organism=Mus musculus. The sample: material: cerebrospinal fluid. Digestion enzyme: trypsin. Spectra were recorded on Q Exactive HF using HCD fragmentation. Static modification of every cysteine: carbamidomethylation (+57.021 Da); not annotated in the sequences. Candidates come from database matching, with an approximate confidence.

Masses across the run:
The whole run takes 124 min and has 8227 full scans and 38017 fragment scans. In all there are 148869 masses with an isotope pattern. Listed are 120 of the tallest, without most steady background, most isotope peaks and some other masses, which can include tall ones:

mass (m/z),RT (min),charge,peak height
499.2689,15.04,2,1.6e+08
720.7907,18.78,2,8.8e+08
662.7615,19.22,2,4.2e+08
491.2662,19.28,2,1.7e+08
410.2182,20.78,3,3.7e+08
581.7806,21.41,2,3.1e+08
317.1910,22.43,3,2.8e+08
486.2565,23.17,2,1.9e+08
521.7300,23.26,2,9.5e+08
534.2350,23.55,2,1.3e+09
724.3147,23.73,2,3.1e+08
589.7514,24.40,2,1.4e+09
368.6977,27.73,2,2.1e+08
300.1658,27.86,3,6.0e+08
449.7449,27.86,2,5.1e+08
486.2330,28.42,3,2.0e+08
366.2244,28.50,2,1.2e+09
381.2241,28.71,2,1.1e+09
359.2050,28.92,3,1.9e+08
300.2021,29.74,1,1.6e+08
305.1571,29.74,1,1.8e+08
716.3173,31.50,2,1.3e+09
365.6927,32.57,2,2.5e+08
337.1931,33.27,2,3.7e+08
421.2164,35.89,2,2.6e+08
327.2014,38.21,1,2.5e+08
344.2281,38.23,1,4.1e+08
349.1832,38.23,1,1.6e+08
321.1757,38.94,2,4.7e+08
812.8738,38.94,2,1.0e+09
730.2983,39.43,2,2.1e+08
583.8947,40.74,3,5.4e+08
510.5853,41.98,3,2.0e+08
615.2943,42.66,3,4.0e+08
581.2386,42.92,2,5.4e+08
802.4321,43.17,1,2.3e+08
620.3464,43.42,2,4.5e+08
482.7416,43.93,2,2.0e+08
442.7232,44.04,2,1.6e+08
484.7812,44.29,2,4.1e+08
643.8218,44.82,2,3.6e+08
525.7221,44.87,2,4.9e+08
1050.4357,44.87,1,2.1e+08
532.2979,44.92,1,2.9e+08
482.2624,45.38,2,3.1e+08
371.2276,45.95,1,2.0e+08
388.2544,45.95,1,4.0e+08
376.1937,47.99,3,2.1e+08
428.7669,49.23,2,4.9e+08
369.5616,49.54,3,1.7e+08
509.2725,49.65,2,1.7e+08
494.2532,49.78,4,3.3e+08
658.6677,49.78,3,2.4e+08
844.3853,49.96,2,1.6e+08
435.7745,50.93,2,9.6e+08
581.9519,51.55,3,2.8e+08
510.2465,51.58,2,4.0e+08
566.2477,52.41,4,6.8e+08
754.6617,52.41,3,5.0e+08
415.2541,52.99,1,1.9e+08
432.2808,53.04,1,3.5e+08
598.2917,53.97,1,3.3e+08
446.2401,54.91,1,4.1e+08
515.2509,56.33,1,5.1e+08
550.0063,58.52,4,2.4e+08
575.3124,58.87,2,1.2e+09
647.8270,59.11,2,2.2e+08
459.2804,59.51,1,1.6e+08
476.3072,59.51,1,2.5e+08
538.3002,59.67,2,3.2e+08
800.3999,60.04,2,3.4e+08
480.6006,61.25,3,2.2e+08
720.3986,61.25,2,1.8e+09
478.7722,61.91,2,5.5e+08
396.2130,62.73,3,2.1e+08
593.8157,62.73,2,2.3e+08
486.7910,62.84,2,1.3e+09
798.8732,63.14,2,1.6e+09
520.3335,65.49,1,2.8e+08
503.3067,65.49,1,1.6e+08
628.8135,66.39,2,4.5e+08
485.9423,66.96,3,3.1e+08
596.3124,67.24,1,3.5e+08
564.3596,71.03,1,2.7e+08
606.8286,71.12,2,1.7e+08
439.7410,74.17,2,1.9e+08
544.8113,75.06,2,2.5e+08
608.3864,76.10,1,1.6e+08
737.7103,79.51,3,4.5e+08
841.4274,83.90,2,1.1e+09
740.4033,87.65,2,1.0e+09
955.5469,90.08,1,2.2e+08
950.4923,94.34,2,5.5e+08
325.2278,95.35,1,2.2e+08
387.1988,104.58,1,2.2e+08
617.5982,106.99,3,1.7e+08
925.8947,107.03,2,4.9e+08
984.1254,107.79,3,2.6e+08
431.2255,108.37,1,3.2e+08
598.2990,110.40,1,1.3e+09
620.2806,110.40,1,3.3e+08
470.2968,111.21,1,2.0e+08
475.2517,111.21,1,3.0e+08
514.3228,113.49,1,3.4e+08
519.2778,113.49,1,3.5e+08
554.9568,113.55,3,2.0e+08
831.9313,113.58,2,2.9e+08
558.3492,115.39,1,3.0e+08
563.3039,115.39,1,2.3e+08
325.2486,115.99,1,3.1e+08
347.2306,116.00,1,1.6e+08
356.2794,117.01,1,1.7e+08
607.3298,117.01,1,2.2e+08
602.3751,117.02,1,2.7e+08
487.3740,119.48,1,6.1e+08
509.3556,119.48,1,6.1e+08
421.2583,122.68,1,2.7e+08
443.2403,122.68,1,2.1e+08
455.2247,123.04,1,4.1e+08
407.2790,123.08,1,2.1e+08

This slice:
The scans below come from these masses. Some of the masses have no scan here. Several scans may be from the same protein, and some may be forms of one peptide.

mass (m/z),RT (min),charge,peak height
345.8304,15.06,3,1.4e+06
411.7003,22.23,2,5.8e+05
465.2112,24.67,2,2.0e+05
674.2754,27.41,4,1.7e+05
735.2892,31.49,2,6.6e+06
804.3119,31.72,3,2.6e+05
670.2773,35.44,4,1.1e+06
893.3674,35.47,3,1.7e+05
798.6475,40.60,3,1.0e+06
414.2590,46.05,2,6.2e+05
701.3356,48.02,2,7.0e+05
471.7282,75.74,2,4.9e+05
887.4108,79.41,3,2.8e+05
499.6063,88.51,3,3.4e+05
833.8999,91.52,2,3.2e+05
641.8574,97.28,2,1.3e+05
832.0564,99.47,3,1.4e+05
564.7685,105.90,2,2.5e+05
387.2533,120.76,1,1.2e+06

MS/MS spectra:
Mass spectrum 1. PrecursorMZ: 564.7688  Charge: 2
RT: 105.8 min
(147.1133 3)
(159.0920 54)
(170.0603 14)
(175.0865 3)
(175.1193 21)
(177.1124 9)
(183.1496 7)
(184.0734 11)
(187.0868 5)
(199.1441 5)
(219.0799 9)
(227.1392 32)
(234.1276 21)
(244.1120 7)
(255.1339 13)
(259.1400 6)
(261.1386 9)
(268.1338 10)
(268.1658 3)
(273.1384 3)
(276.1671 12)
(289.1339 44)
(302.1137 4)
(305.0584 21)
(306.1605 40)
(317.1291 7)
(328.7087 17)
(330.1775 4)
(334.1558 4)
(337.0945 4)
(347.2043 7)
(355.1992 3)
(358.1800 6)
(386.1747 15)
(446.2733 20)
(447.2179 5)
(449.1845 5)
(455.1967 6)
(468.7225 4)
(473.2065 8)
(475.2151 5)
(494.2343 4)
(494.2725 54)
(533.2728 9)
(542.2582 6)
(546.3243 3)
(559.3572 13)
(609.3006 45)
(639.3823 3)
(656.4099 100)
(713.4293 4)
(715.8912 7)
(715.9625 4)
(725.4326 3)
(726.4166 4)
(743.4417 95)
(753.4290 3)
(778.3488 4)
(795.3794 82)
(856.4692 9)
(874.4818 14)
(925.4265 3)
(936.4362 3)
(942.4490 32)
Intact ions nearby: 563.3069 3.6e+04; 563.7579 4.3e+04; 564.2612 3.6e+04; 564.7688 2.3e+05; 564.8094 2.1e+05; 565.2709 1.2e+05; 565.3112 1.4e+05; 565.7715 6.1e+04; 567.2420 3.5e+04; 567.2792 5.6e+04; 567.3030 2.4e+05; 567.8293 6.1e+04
Peptide call: WFWDFATR
Reliability: 99%
Other possibilities: none
From: Hemopexin (Hpx, Q91X72)
Fragment annotation: 175.1193 [y1], 276.1671 [y2], 347.2043 [y3], 494.2725 [y4], 609.3006 [y5], 795.3794 [y6], 942.4490 [y7], 334.1558 [b2], 259.1400 [y2-NH3], 330.1775 [y3-NH3], 778.3488 [y6-NH3], 925.4265 [y7-NH3], 306.1605 [a2], 449.1845 [internal FWD], 159.0920 [imm. W]

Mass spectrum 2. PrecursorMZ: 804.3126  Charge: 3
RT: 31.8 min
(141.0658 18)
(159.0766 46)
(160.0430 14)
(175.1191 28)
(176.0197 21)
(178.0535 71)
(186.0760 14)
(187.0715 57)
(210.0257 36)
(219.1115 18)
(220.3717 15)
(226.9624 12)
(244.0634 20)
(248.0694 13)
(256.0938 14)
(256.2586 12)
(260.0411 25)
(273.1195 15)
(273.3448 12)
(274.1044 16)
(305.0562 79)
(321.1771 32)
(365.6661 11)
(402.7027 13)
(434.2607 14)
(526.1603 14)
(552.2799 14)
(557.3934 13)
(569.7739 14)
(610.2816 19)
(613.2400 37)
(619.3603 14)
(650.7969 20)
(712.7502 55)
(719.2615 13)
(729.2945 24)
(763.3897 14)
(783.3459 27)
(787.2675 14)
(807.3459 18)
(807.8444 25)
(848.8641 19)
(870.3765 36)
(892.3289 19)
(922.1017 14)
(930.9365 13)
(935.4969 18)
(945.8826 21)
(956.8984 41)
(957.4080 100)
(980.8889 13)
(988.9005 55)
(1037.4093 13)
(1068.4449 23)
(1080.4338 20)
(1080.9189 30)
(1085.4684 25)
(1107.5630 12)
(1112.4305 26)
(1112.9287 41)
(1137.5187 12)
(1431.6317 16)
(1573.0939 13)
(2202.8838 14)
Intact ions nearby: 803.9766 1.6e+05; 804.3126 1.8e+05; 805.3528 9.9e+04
Peptide call: GESCSEM(+15.99)RPCDQSSGLYCDR via the M+1 peak
Reliability: 99%
Other possibilities: none
From: CCN family member 3 (Ccn3, Q64299)
Fragment annotation: 175.1191 [y1], 613.2400 [y4], 783.3459 [y6], 870.3765 [y7], 957.4080 [y8], 1085.4684 [y9], 729.2945 [y12++], 807.3459 [y13++], 988.9005 [y16++], 1112.4305 [y18++], 187.0715 [b2], 274.1044 [b3], 273.1195 [y2-NH3], 1068.4449 [y9-NH3], 956.8984 [y16-CH4SO++], 1080.4338 [y18-CH4SO++], 256.0938 [b3-H2O], 159.0766 [a2], 807.8444 [y13++ 13C], 1112.9287 [y18++ 13C]

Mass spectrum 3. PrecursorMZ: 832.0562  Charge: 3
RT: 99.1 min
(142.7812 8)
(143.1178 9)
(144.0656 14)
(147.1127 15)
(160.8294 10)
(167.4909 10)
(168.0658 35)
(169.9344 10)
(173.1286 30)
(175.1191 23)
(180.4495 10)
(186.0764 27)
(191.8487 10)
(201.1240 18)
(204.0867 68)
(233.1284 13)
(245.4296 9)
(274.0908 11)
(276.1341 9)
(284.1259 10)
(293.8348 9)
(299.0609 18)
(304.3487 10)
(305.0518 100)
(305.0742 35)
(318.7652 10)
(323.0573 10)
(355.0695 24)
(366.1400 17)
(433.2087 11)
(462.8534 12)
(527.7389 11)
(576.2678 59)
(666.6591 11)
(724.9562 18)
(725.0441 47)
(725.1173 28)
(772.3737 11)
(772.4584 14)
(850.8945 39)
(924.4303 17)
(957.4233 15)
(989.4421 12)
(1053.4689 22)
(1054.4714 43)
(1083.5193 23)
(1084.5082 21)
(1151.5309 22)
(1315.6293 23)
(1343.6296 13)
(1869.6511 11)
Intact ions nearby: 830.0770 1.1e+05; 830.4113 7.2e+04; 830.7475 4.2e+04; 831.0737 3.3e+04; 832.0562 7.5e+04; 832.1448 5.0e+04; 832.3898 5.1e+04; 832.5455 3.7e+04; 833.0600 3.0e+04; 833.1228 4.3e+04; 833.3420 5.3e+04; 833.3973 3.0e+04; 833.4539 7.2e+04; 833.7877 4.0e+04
Peptide call: none found

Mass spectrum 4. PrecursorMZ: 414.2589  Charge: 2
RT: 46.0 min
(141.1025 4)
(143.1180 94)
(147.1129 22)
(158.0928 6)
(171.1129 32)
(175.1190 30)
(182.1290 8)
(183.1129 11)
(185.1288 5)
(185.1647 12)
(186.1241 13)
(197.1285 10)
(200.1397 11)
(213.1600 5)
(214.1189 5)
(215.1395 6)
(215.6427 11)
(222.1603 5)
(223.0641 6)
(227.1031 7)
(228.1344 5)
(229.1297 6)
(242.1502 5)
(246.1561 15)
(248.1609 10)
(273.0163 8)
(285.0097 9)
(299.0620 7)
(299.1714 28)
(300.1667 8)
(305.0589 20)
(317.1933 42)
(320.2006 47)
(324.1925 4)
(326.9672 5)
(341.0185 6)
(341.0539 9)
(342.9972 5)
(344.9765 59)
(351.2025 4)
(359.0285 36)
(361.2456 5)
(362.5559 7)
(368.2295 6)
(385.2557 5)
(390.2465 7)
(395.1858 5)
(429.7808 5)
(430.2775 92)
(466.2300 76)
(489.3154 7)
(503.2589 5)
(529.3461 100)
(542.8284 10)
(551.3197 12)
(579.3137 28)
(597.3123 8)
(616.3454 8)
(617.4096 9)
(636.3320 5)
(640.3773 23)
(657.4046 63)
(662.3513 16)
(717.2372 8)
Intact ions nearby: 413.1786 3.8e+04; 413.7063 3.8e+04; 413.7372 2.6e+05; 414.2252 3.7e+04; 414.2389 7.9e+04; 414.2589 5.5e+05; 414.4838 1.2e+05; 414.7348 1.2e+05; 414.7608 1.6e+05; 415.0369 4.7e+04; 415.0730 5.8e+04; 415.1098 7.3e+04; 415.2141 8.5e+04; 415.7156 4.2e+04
Peptide call: GLQVIAAR
Reliability: 99%
Other possibilities: none
From: Transmembrane protein 132A (Tmem132a, Q922P8)
Fragment annotation: 175.1190 [y1], 246.1561 [y2], 317.1933 [y3], 430.2775 [y4], 215.6427 [y4++], 529.3461 [y5], 657.4046 [y6], 171.1129 [b2], 299.1714 [b3], 158.0928 [y1-NH3], 229.1297 [y2-NH3], 300.1667 [y3-NH3], 640.3773 [y6-NH3], 143.1180 [a2], 185.1288 [internal IA], 185.1647 [internal VI-CO], 200.1397 [internal QV-CO], 213.1600 [internal VI], 228.1344 [internal QV], 242.1502 [internal LQ]

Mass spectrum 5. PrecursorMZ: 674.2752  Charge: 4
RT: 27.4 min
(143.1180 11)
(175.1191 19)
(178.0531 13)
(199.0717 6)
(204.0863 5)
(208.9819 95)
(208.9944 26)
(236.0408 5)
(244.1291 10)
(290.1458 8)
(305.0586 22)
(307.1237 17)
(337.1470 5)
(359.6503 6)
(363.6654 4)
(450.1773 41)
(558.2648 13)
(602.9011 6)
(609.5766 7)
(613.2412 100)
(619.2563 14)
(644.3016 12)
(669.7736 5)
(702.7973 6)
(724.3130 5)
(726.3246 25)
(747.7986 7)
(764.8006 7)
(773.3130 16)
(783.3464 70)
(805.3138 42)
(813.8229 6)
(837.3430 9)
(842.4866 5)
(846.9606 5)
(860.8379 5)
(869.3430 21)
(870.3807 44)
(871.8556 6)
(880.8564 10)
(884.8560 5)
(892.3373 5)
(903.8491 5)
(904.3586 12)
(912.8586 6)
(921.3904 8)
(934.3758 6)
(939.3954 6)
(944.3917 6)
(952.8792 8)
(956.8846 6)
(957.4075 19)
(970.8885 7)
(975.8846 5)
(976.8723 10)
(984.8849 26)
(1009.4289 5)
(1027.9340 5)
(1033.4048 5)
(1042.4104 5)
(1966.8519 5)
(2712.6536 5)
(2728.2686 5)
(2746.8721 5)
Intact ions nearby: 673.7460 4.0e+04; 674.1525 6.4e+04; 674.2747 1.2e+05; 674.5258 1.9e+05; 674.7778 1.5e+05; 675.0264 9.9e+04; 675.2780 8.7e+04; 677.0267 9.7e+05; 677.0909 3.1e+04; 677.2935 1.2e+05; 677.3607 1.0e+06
Peptide call: QRGESCSEM(+15.99)RPCDQSSGLYCDR
Reliability: 98%
Other possibilities: none
From: CCN family member 3 (Ccn3, Q64299)
Fragment annotation: 175.1191 [y1], 290.1458 [y2], 450.1773 [y3], 613.2412 [y4], 307.1237 [y4++], 726.3246 [y5], 363.6654 [y5++], 783.3464 [y6], 870.3807 [y7], 957.4075 [y8], 880.8564 [y14++], 558.2648 [b5], 359.6503 [b6++], 934.3758 [b8], 619.2563 [b10++], 747.7986 [b12++], 869.3430 [b14++], 912.8586 [b15++], 984.8849 [b17++], 939.3954 [y8-H2O], 871.8556 [y14-H2O++], 903.8491 [b15-H2O++], 975.8846 [b17-H2O++], 669.7736 [parent-H2O++++]

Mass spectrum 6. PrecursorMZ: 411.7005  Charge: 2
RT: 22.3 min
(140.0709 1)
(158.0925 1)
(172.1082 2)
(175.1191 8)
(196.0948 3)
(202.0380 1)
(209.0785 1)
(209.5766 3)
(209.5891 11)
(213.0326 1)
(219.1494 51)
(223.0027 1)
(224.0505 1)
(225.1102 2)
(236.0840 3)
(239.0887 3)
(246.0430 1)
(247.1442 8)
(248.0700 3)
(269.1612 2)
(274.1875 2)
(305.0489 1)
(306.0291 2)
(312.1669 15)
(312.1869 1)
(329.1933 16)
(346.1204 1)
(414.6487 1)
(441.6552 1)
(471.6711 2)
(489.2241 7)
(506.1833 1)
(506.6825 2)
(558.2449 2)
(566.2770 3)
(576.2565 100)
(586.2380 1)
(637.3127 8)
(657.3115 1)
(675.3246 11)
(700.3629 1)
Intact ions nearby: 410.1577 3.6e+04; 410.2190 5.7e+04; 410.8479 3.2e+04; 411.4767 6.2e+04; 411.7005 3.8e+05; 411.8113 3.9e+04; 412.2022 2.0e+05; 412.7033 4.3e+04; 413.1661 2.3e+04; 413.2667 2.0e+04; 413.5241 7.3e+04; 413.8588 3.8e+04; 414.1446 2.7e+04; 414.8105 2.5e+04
Peptide call: FVSCPGR
Reliability: 99%
Other possibilities: none
From: Hemopexin (Hpx, Q91X72)
Fragment annotation: 175.1191 [y1], 329.1933 [y3], 489.2241 [y4], 576.2565 [y5], 675.3246 [y6], 247.1442 [b2], 158.0925 [y1-NH3], 312.1669 [y3-NH3], 558.2449 [y5-H2O], 657.3115 [y6-H2O], 219.1494 [a2], 248.0700 [internal SC]

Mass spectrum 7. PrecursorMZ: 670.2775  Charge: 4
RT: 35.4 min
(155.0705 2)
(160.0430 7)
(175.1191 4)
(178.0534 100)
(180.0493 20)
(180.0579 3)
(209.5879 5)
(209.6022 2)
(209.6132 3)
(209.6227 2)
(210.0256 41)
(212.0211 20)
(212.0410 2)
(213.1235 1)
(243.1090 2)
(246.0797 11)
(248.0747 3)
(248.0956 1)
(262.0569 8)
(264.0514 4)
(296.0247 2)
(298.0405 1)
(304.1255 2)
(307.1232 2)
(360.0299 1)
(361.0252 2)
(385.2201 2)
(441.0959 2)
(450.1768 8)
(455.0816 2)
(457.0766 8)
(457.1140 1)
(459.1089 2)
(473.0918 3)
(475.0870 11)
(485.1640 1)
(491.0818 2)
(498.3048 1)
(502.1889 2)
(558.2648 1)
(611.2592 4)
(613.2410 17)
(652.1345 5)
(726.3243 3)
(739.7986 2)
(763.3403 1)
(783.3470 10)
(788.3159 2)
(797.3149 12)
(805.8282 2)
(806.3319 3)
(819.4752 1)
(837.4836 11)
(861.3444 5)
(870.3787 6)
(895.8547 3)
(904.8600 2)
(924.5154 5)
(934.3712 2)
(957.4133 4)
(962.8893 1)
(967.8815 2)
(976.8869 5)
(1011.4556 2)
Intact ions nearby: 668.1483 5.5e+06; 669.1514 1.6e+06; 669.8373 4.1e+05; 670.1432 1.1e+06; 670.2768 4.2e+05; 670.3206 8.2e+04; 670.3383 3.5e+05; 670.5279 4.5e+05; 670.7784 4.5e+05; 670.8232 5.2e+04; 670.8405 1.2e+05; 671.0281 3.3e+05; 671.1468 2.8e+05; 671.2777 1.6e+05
Against scan 5, the neutral mass is about 15.99 Da lighter. The peaks in common include that scan's y1, y3, y4, y4++, y5, y6, y7 and y8. Shifted by that mass, divided by the ion's charge: scan 5's b10++ to 611.2592, b12++ to 739.7986, b14++ to 861.3444, b15++ to 904.8600, b17++ to 976.8869.
Peptide call: QRGESCSEMRPCDQSSGLYCDR
Reliability: 99%
Other possibilities: none
From: CCN family member 3 (Ccn3, Q64299)
Fragment annotation: 175.1191 [y1], 450.1768 [y3], 613.2410 [y4], 307.1232 [y4++], 726.3243 [y5], 783.3470 [y6], 870.3787 [y7], 957.4133 [y8], 558.2648 [b5], 934.3712 [b8], 611.2592 [b10++], 739.7986 [b12++], 797.3149 [b13++], 861.3444 [b14++], 904.8600 [b15++], 976.8869 [b17++], 788.3159 [b13-H2O++], 895.8547 [b15-H2O++], 967.8815 [b17-H2O++]

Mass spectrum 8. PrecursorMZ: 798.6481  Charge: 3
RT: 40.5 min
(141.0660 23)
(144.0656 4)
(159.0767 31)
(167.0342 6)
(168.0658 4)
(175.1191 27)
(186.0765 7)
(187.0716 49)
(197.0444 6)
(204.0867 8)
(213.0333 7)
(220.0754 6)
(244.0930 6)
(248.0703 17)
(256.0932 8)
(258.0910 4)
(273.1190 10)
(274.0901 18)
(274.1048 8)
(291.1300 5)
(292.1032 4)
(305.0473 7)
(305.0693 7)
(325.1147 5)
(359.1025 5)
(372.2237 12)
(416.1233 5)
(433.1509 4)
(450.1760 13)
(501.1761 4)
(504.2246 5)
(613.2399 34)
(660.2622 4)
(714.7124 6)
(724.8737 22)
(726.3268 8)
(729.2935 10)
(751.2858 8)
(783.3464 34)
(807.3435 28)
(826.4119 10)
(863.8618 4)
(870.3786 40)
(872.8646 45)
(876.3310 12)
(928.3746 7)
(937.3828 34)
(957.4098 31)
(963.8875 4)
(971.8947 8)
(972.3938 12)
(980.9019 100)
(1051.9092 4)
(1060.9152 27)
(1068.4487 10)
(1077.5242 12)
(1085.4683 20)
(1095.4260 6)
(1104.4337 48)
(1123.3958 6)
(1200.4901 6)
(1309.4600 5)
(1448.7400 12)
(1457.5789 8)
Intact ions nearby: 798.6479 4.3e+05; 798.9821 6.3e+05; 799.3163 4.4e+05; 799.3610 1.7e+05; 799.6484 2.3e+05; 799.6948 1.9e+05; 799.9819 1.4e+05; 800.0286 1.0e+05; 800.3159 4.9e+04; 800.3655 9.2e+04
Compared with scan 7, the neutral mass is about 284.16 Da lighter. Shared peaks include that scan's y1, y3, y4, y5, y6, y7 and y8. Moved by the same mass: that scan's b5 to 274.1048 (b3 here).
Peptide call: GESCSEMRPCDQSSGLYCDR
Reliability: 99%
Other possibilities: none
From: CCN family member 3 (Ccn3, Q64299)
Fragment annotation: 175.1191 [y1], 450.1760 [y3], 613.2399 [y4], 726.3268 [y5], 783.3464 [y6], 870.3786 [y7], 957.4098 [y8], 1085.4683 [y9], 1200.4901 [y10], 1457.5789 [y12], 729.2935 [y12++], 807.3435 [y13++], 872.8646 [y14++], 937.3828 [y15++], 980.9019 [y16++], 1060.9152 [y17++], 1104.4337 [y18++], 187.0716 [b2], 274.1048 [b3], 1309.4600 [b11], 273.1190 [y2-NH3], 433.1509 [y3-NH3], 1068.4487 [y9-NH3], 863.8618 [y14-H2O++], 928.3746 [y15-H2O++], 971.8947 [y16-H2O++], 972.3938 [y16-NH3++], 1051.9092 [y17-H2O++], 1095.4260 [y18-H2O++], 256.0932 [b3-H2O], 416.1233 [b4-H2O], 159.0767 [a2], 220.0754 [internal SC-CO], 244.0930 [internal DQ], 248.0703 [internal SC], 258.0910 [internal PC], 501.1761 [internal PCDQ], 504.2246 [internal SEMR]

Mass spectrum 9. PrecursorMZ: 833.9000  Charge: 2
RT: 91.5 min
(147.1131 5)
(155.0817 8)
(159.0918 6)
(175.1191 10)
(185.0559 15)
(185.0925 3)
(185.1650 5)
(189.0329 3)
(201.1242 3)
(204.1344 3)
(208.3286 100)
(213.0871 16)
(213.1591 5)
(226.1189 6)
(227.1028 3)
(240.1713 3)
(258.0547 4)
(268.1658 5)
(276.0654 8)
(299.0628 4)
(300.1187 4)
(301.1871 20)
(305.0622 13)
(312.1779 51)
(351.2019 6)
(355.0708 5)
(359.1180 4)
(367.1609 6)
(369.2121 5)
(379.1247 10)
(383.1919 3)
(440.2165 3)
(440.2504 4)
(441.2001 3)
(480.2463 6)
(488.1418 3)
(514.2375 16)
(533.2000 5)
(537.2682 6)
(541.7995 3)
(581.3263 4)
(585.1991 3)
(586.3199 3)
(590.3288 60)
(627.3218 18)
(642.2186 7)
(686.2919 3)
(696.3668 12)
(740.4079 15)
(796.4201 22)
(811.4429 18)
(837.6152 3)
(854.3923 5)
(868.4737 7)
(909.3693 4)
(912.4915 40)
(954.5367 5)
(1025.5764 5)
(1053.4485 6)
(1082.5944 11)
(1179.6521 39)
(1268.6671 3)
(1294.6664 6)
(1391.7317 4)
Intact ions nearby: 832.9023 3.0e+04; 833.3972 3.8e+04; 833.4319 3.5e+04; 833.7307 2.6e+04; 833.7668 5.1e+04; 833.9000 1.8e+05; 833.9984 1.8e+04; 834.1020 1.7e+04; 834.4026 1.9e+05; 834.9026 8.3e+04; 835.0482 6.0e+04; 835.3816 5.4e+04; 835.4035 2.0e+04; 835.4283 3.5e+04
Peptide call: (+27.99)-CSPDPGLTALLSDHR
Reliability: 85%
Other possibilities: CS(+27.99)PDPGLTALLSDHR [5%]
The site of the modification is ambiguous.
From: Hemopexin (Hpx, Q91X72)
Fragment annotation, assuming the first: 175.1191 [y1], 312.1779 [y2], 514.2375 [y4], 627.3218 [y5], 740.4079 [y6], 811.4429 [y7], 912.4915 [y8], 1025.5764 [y9], 1082.5944 [y10], 541.7995 [y10++], 1179.6521 [y11], 590.3288 [y11++], 1294.6664 [y12], 1391.7317 [y13], 696.3668 [y13++], 189.0329 [b1], 276.0654 [b2], 488.1418 [b4], 585.1991 [b5], 642.2186 [b6], 581.3263 [y11-H2O++], 258.0547 [b2-H2O], 909.3693 [b9-H2O], 155.0817 [internal PG], 185.0925 [internal SP], 201.1242 [internal LS], 213.0871 [internal PD], 268.1658 [internal PGL], 300.1187 [internal SPD], 367.1609 [internal PDPG], 369.2121 [internal PGLT], 383.1919 [internal DPGL], 440.2504 [internal PGLTA], 480.2463 [internal PDPGL]

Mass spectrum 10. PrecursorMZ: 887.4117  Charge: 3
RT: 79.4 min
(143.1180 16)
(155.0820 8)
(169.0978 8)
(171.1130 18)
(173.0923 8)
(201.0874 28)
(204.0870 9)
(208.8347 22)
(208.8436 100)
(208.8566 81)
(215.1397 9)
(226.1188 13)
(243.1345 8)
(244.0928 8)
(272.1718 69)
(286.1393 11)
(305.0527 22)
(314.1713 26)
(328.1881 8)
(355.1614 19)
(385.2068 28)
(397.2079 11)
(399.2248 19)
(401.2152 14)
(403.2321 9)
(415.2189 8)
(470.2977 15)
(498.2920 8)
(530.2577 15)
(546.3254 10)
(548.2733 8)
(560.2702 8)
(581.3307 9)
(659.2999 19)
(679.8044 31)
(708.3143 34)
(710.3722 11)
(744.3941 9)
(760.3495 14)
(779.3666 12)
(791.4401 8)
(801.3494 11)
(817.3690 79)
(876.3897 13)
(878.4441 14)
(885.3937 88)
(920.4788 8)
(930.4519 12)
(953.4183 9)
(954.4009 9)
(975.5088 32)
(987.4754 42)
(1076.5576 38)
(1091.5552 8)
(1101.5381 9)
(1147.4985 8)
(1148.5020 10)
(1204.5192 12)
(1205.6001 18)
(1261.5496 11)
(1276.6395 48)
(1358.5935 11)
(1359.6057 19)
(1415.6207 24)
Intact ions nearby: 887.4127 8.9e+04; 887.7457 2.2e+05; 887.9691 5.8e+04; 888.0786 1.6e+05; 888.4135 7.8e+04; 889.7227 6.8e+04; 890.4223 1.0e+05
Peptide call: AELAYTLEPAGEGPGGCGLGTEEEPR
Reliability: 99%
Other possibilities: none
From: Transmembrane protein 132A (Tmem132a, Q922P8)
Fragment annotation: 272.1718 [y2], 401.2152 [y3], 530.2577 [y4], 659.2999 [y5], 760.3495 [y6], 817.3690 [y7], 930.4519 [y8], 987.4754 [y9], 1147.4985 [y10], 1204.5192 [y11], 1261.5496 [y12], 1358.5935 [y13], 679.8044 [y13++], 1415.6207 [y14], 708.3143 [y14++], 801.3494 [y16++], 885.3937 [y18++], 201.0874 [b2], 314.1713 [b3], 385.2068 [b4], 548.2733 [b5], 876.3897 [y18-H2O++], 744.3941 [b7-H2O], 173.0923 [a2], 143.1180 [internal GL-CO], 155.0820 [internal GP], 169.0978 [internal PA], 171.1130 [internal GL], 215.1397 [internal TL], 226.1188 [internal PAG], 243.1345 [internal EL], 244.0928 [internal GEG], 355.1614 [internal EPAG], 1148.5020 [y10 13C]

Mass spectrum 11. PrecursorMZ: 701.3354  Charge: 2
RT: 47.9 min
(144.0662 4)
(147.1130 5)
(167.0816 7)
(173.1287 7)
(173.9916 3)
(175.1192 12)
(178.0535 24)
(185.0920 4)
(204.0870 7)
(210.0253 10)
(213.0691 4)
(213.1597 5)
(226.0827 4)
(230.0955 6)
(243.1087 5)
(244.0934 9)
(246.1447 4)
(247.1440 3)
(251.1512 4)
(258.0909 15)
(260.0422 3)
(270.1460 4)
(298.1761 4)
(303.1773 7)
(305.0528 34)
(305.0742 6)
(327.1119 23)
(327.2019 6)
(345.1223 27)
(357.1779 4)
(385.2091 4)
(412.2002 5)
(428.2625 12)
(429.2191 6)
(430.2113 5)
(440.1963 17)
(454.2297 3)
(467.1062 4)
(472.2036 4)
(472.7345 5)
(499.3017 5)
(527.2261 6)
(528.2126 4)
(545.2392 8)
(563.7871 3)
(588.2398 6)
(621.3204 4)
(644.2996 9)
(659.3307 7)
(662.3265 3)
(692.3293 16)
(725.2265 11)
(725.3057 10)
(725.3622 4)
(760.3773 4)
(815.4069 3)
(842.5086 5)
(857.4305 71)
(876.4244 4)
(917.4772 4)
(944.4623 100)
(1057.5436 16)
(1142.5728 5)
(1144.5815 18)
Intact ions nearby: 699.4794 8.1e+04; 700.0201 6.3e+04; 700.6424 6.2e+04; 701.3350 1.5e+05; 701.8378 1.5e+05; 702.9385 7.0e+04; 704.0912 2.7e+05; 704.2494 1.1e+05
Peptide call: CPSISPTCAPGVR
Reliability: 99%
Other possibilities: none
From: CCN family member 3 (Ccn3, Q64299)
Fragment annotation: 175.1192 [y1], 428.2625 [y4], 499.3017 [y5], 659.3307 [y6], 760.3773 [y7], 857.4305 [y8], 429.2191 [y8++], 944.4623 [y9], 472.7345 [y9++], 1057.5436 [y10], 1144.5815 [y11], 621.3204 [y12++], 258.0909 [b2], 345.1223 [b3], 545.2392 [b5], 563.7871 [y11-H2O++], 327.1119 [b3-H2O], 440.1963 [b4-H2O], 527.2261 [b5-H2O], 230.0955 [a2], 692.3293 [parent-H2O++], 167.0816 [internal PS-H2O], 185.0920 [internal PS], 298.1761 [internal PSI], 385.2091 [internal PSIS]

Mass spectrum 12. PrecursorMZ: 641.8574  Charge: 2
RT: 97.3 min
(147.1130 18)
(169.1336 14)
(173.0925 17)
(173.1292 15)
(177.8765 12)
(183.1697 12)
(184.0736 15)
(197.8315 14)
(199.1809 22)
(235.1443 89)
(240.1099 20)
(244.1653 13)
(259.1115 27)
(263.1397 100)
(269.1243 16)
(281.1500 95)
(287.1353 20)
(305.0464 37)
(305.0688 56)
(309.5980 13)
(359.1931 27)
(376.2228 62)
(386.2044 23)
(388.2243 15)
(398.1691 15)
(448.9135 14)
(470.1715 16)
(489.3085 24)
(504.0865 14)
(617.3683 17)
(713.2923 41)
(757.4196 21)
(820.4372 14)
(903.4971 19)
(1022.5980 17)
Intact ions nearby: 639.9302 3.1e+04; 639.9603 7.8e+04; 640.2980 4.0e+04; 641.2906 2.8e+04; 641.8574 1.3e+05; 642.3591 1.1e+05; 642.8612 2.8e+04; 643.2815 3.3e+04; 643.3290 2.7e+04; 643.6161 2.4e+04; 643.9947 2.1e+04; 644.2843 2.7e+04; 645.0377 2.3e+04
Peptide call: VYLIQGTQVYV
Reliability: 99%
Other possibilities: none
From: Hemopexin (Hpx, Q91X72)
Fragment annotation: 281.1500 [y2], 263.1397 [b2], 376.2228 [b3], 489.3085 [b4], 617.3683 [b5], 903.4971 [b8], 757.4196 [b7-H2O], 235.1443 [a2], 269.1243 [internal QGT-H2O], 287.1353 [internal QGT], 386.2044 [internal GTQV]

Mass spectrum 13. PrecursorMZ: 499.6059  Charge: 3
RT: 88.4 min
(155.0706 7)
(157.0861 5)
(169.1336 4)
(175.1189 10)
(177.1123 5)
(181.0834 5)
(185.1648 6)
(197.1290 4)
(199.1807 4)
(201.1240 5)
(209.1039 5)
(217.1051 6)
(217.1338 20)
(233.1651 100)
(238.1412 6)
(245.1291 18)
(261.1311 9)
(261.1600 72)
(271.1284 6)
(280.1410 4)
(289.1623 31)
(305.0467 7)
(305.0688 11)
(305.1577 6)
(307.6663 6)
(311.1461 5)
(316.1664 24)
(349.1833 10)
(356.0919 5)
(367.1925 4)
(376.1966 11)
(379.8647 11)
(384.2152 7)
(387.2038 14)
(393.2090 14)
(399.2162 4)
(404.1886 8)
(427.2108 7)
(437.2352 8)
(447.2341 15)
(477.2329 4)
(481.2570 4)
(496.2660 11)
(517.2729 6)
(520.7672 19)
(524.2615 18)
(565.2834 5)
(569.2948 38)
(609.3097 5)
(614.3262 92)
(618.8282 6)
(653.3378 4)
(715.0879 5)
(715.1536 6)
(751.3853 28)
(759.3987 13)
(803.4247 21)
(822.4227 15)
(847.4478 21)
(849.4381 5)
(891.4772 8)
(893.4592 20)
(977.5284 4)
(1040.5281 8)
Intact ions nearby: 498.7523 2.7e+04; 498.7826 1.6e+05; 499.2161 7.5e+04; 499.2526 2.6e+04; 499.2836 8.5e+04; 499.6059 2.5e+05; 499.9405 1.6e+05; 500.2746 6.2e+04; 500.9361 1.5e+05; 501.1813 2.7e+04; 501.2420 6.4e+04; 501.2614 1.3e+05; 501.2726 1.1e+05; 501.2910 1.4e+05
Peptide call: FLVPFAAHPLDGGR
Reliability: 99%
Other possibilities: none
From: Transmembrane protein 132A (Tmem132a, Q922P8)
Fragment annotation: 175.1189 [y1], 289.1623 [y3], 404.1886 [y4], 517.2729 [y5], 614.3262 [y6], 307.6663 [y6++], 751.3853 [y7], 376.1966 [y7++], 822.4227 [y8], 893.4592 [y9], 447.2341 [y9++], 1040.5281 [y10], 520.7672 [y10++], 569.2948 [y11++], 379.8647 [y11+++], 618.8282 [y12++], 261.1600 [b2], 367.1925 [y7-H2O++], 233.1651 [a2], 169.1336 [internal VP-CO], 197.1290 [internal VP], 209.1039 [internal AH], 217.1338 [internal PF-CO], 245.1291 [internal PF], 280.1410 [internal AAH], 316.1664 [internal PFA], 387.2038 [internal PFAA], 427.2108 [internal FAAH], 524.2615 [internal PFAAH]

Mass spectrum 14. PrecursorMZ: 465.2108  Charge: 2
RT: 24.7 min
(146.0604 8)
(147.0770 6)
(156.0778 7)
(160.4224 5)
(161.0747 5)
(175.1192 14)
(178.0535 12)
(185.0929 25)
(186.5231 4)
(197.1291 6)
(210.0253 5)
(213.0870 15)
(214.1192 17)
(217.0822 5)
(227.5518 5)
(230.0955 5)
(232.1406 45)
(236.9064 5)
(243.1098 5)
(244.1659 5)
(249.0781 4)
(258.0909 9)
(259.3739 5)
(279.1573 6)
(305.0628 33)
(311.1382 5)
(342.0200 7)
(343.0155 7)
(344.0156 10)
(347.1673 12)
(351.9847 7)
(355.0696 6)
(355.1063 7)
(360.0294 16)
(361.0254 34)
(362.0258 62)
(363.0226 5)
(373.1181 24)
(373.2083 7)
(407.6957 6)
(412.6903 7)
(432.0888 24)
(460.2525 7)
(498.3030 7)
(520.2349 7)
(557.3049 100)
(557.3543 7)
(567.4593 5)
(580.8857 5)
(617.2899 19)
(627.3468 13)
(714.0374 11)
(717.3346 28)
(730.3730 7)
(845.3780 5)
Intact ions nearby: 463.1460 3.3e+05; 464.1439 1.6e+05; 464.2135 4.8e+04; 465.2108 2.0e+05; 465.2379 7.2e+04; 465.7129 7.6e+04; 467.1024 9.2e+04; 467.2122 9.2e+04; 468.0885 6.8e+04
Peptide call: DPCPIDGR
Reliability: 99%
Other possibilities: none
From: Thrombospondin-2 (Thbs2, Q03350)
Fragment annotation: 175.1192 [y1], 232.1406 [y2], 347.1673 [y3], 460.2525 [y4], 557.3049 [y5], 279.1573 [y5++], 717.3346 [y6], 407.6957 [y7++], 213.0870 [b2], 373.1181 [b3], 355.1063 [b3-H2O], 185.0929 [a2]

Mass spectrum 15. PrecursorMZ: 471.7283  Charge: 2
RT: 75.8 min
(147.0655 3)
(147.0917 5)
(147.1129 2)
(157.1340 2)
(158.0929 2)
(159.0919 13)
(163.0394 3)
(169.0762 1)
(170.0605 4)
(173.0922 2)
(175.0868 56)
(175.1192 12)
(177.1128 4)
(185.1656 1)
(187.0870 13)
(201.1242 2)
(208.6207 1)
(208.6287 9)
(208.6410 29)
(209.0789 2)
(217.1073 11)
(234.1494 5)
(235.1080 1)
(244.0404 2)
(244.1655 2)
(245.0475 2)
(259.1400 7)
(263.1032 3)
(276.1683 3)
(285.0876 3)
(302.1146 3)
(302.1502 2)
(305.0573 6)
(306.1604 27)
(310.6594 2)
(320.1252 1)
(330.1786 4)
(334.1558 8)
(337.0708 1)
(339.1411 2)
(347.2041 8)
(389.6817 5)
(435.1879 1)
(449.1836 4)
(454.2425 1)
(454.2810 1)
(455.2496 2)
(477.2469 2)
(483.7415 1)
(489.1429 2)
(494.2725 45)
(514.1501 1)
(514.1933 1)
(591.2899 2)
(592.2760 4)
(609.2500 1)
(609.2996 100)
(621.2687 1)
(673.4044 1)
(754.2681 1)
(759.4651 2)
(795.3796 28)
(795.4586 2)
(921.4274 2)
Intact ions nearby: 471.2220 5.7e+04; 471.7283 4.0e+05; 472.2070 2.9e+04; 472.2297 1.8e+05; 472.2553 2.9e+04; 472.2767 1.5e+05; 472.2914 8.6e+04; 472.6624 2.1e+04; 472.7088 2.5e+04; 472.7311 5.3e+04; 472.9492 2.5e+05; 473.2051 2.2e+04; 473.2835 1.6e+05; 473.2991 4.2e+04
Against scan 1, the neutral mass is about 186.08 Da lighter. Recurring here: that scan's y1, y2, y3, y4, y5 and y6.
Peptide call: FWDFATR
Reliability: 99%
Other possibilities: none
From: Hemopexin (Hpx, Q91X72)
Fragment annotation: 175.1192 [y1], 276.1683 [y2], 347.2041 [y3], 494.2725 [y4], 609.2996 [y5], 795.3796 [y6], 334.1558 [b2], 449.1836 [b3], 158.0929 [y1-NH3], 259.1400 [y2-NH3], 330.1786 [y3-NH3], 477.2469 [y4-NH3], 591.2899 [y5-H2O], 592.2760 [y5-NH3], 389.6817 [y6-NH3++], 306.1604 [a2], 173.0922 [internal AT], 235.1080 [internal DF-CO], 263.1032 [internal DF], 302.1146 [internal WD], 435.1879 [internal DFAT], 159.0919 [imm. W]

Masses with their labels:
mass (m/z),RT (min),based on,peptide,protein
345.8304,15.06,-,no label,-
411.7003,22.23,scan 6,FVSCPGR,Hpx
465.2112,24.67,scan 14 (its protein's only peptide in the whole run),DPCPIDGR,Thbs2 (rests on one peptide)
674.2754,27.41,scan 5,QRGESCSEM(+15.99)RPCDQSSGLYCDR,Ccn3
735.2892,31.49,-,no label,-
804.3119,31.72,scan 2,GESCSEM(+15.99)RPCDQSSGLYCDR via the M+1 peak,Ccn3
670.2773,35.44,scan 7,QRGESCSEMRPCDQSSGLYCDR,Ccn3
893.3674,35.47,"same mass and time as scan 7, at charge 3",QRGESCSEMRPCDQSSGLYCDR,Ccn3
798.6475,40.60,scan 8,GESCSEMRPCDQSSGLYCDR,Ccn3
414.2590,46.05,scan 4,GLQVIAAR,Tmem132a
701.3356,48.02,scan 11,CPSISPTCAPGVR,Ccn3
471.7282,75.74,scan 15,FWDFATR,Hpx
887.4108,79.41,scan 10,AELAYTLEPAGEGPGGCGLGTEEEPR,Tmem132a
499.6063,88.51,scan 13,FLVPFAAHPLDGGR,Tmem132a
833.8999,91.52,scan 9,(+27.99)-CSPDPGLTALLSDHR (site uncertain),Hpx
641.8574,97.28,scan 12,VYLIQGTQVYV,Hpx
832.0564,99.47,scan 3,no label,-
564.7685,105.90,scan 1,WFWDFATR,Hpx
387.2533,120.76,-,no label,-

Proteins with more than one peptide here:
- Scans 1, 6, 9, 12 and 15: 5 peptides of Hemopexin (Hpx, Q91X72). These scans cover residues 167-174, 227-233, 255-269 and 316-326 of its 460 residues.
- Scans 2, 5, 7, 8 and 11: 3 peptides of CCN family member 3 (Ccn3, Q64299). These scans cover residues 37-49 and 64-85 of its 354 residues.
- Scans 4, 10 and 13: 3 peptides of Transmembrane protein 132A (Tmem132a, Q922P8). These scans cover residues 199-224, 291-298 and 545-558 of its 1018 residues.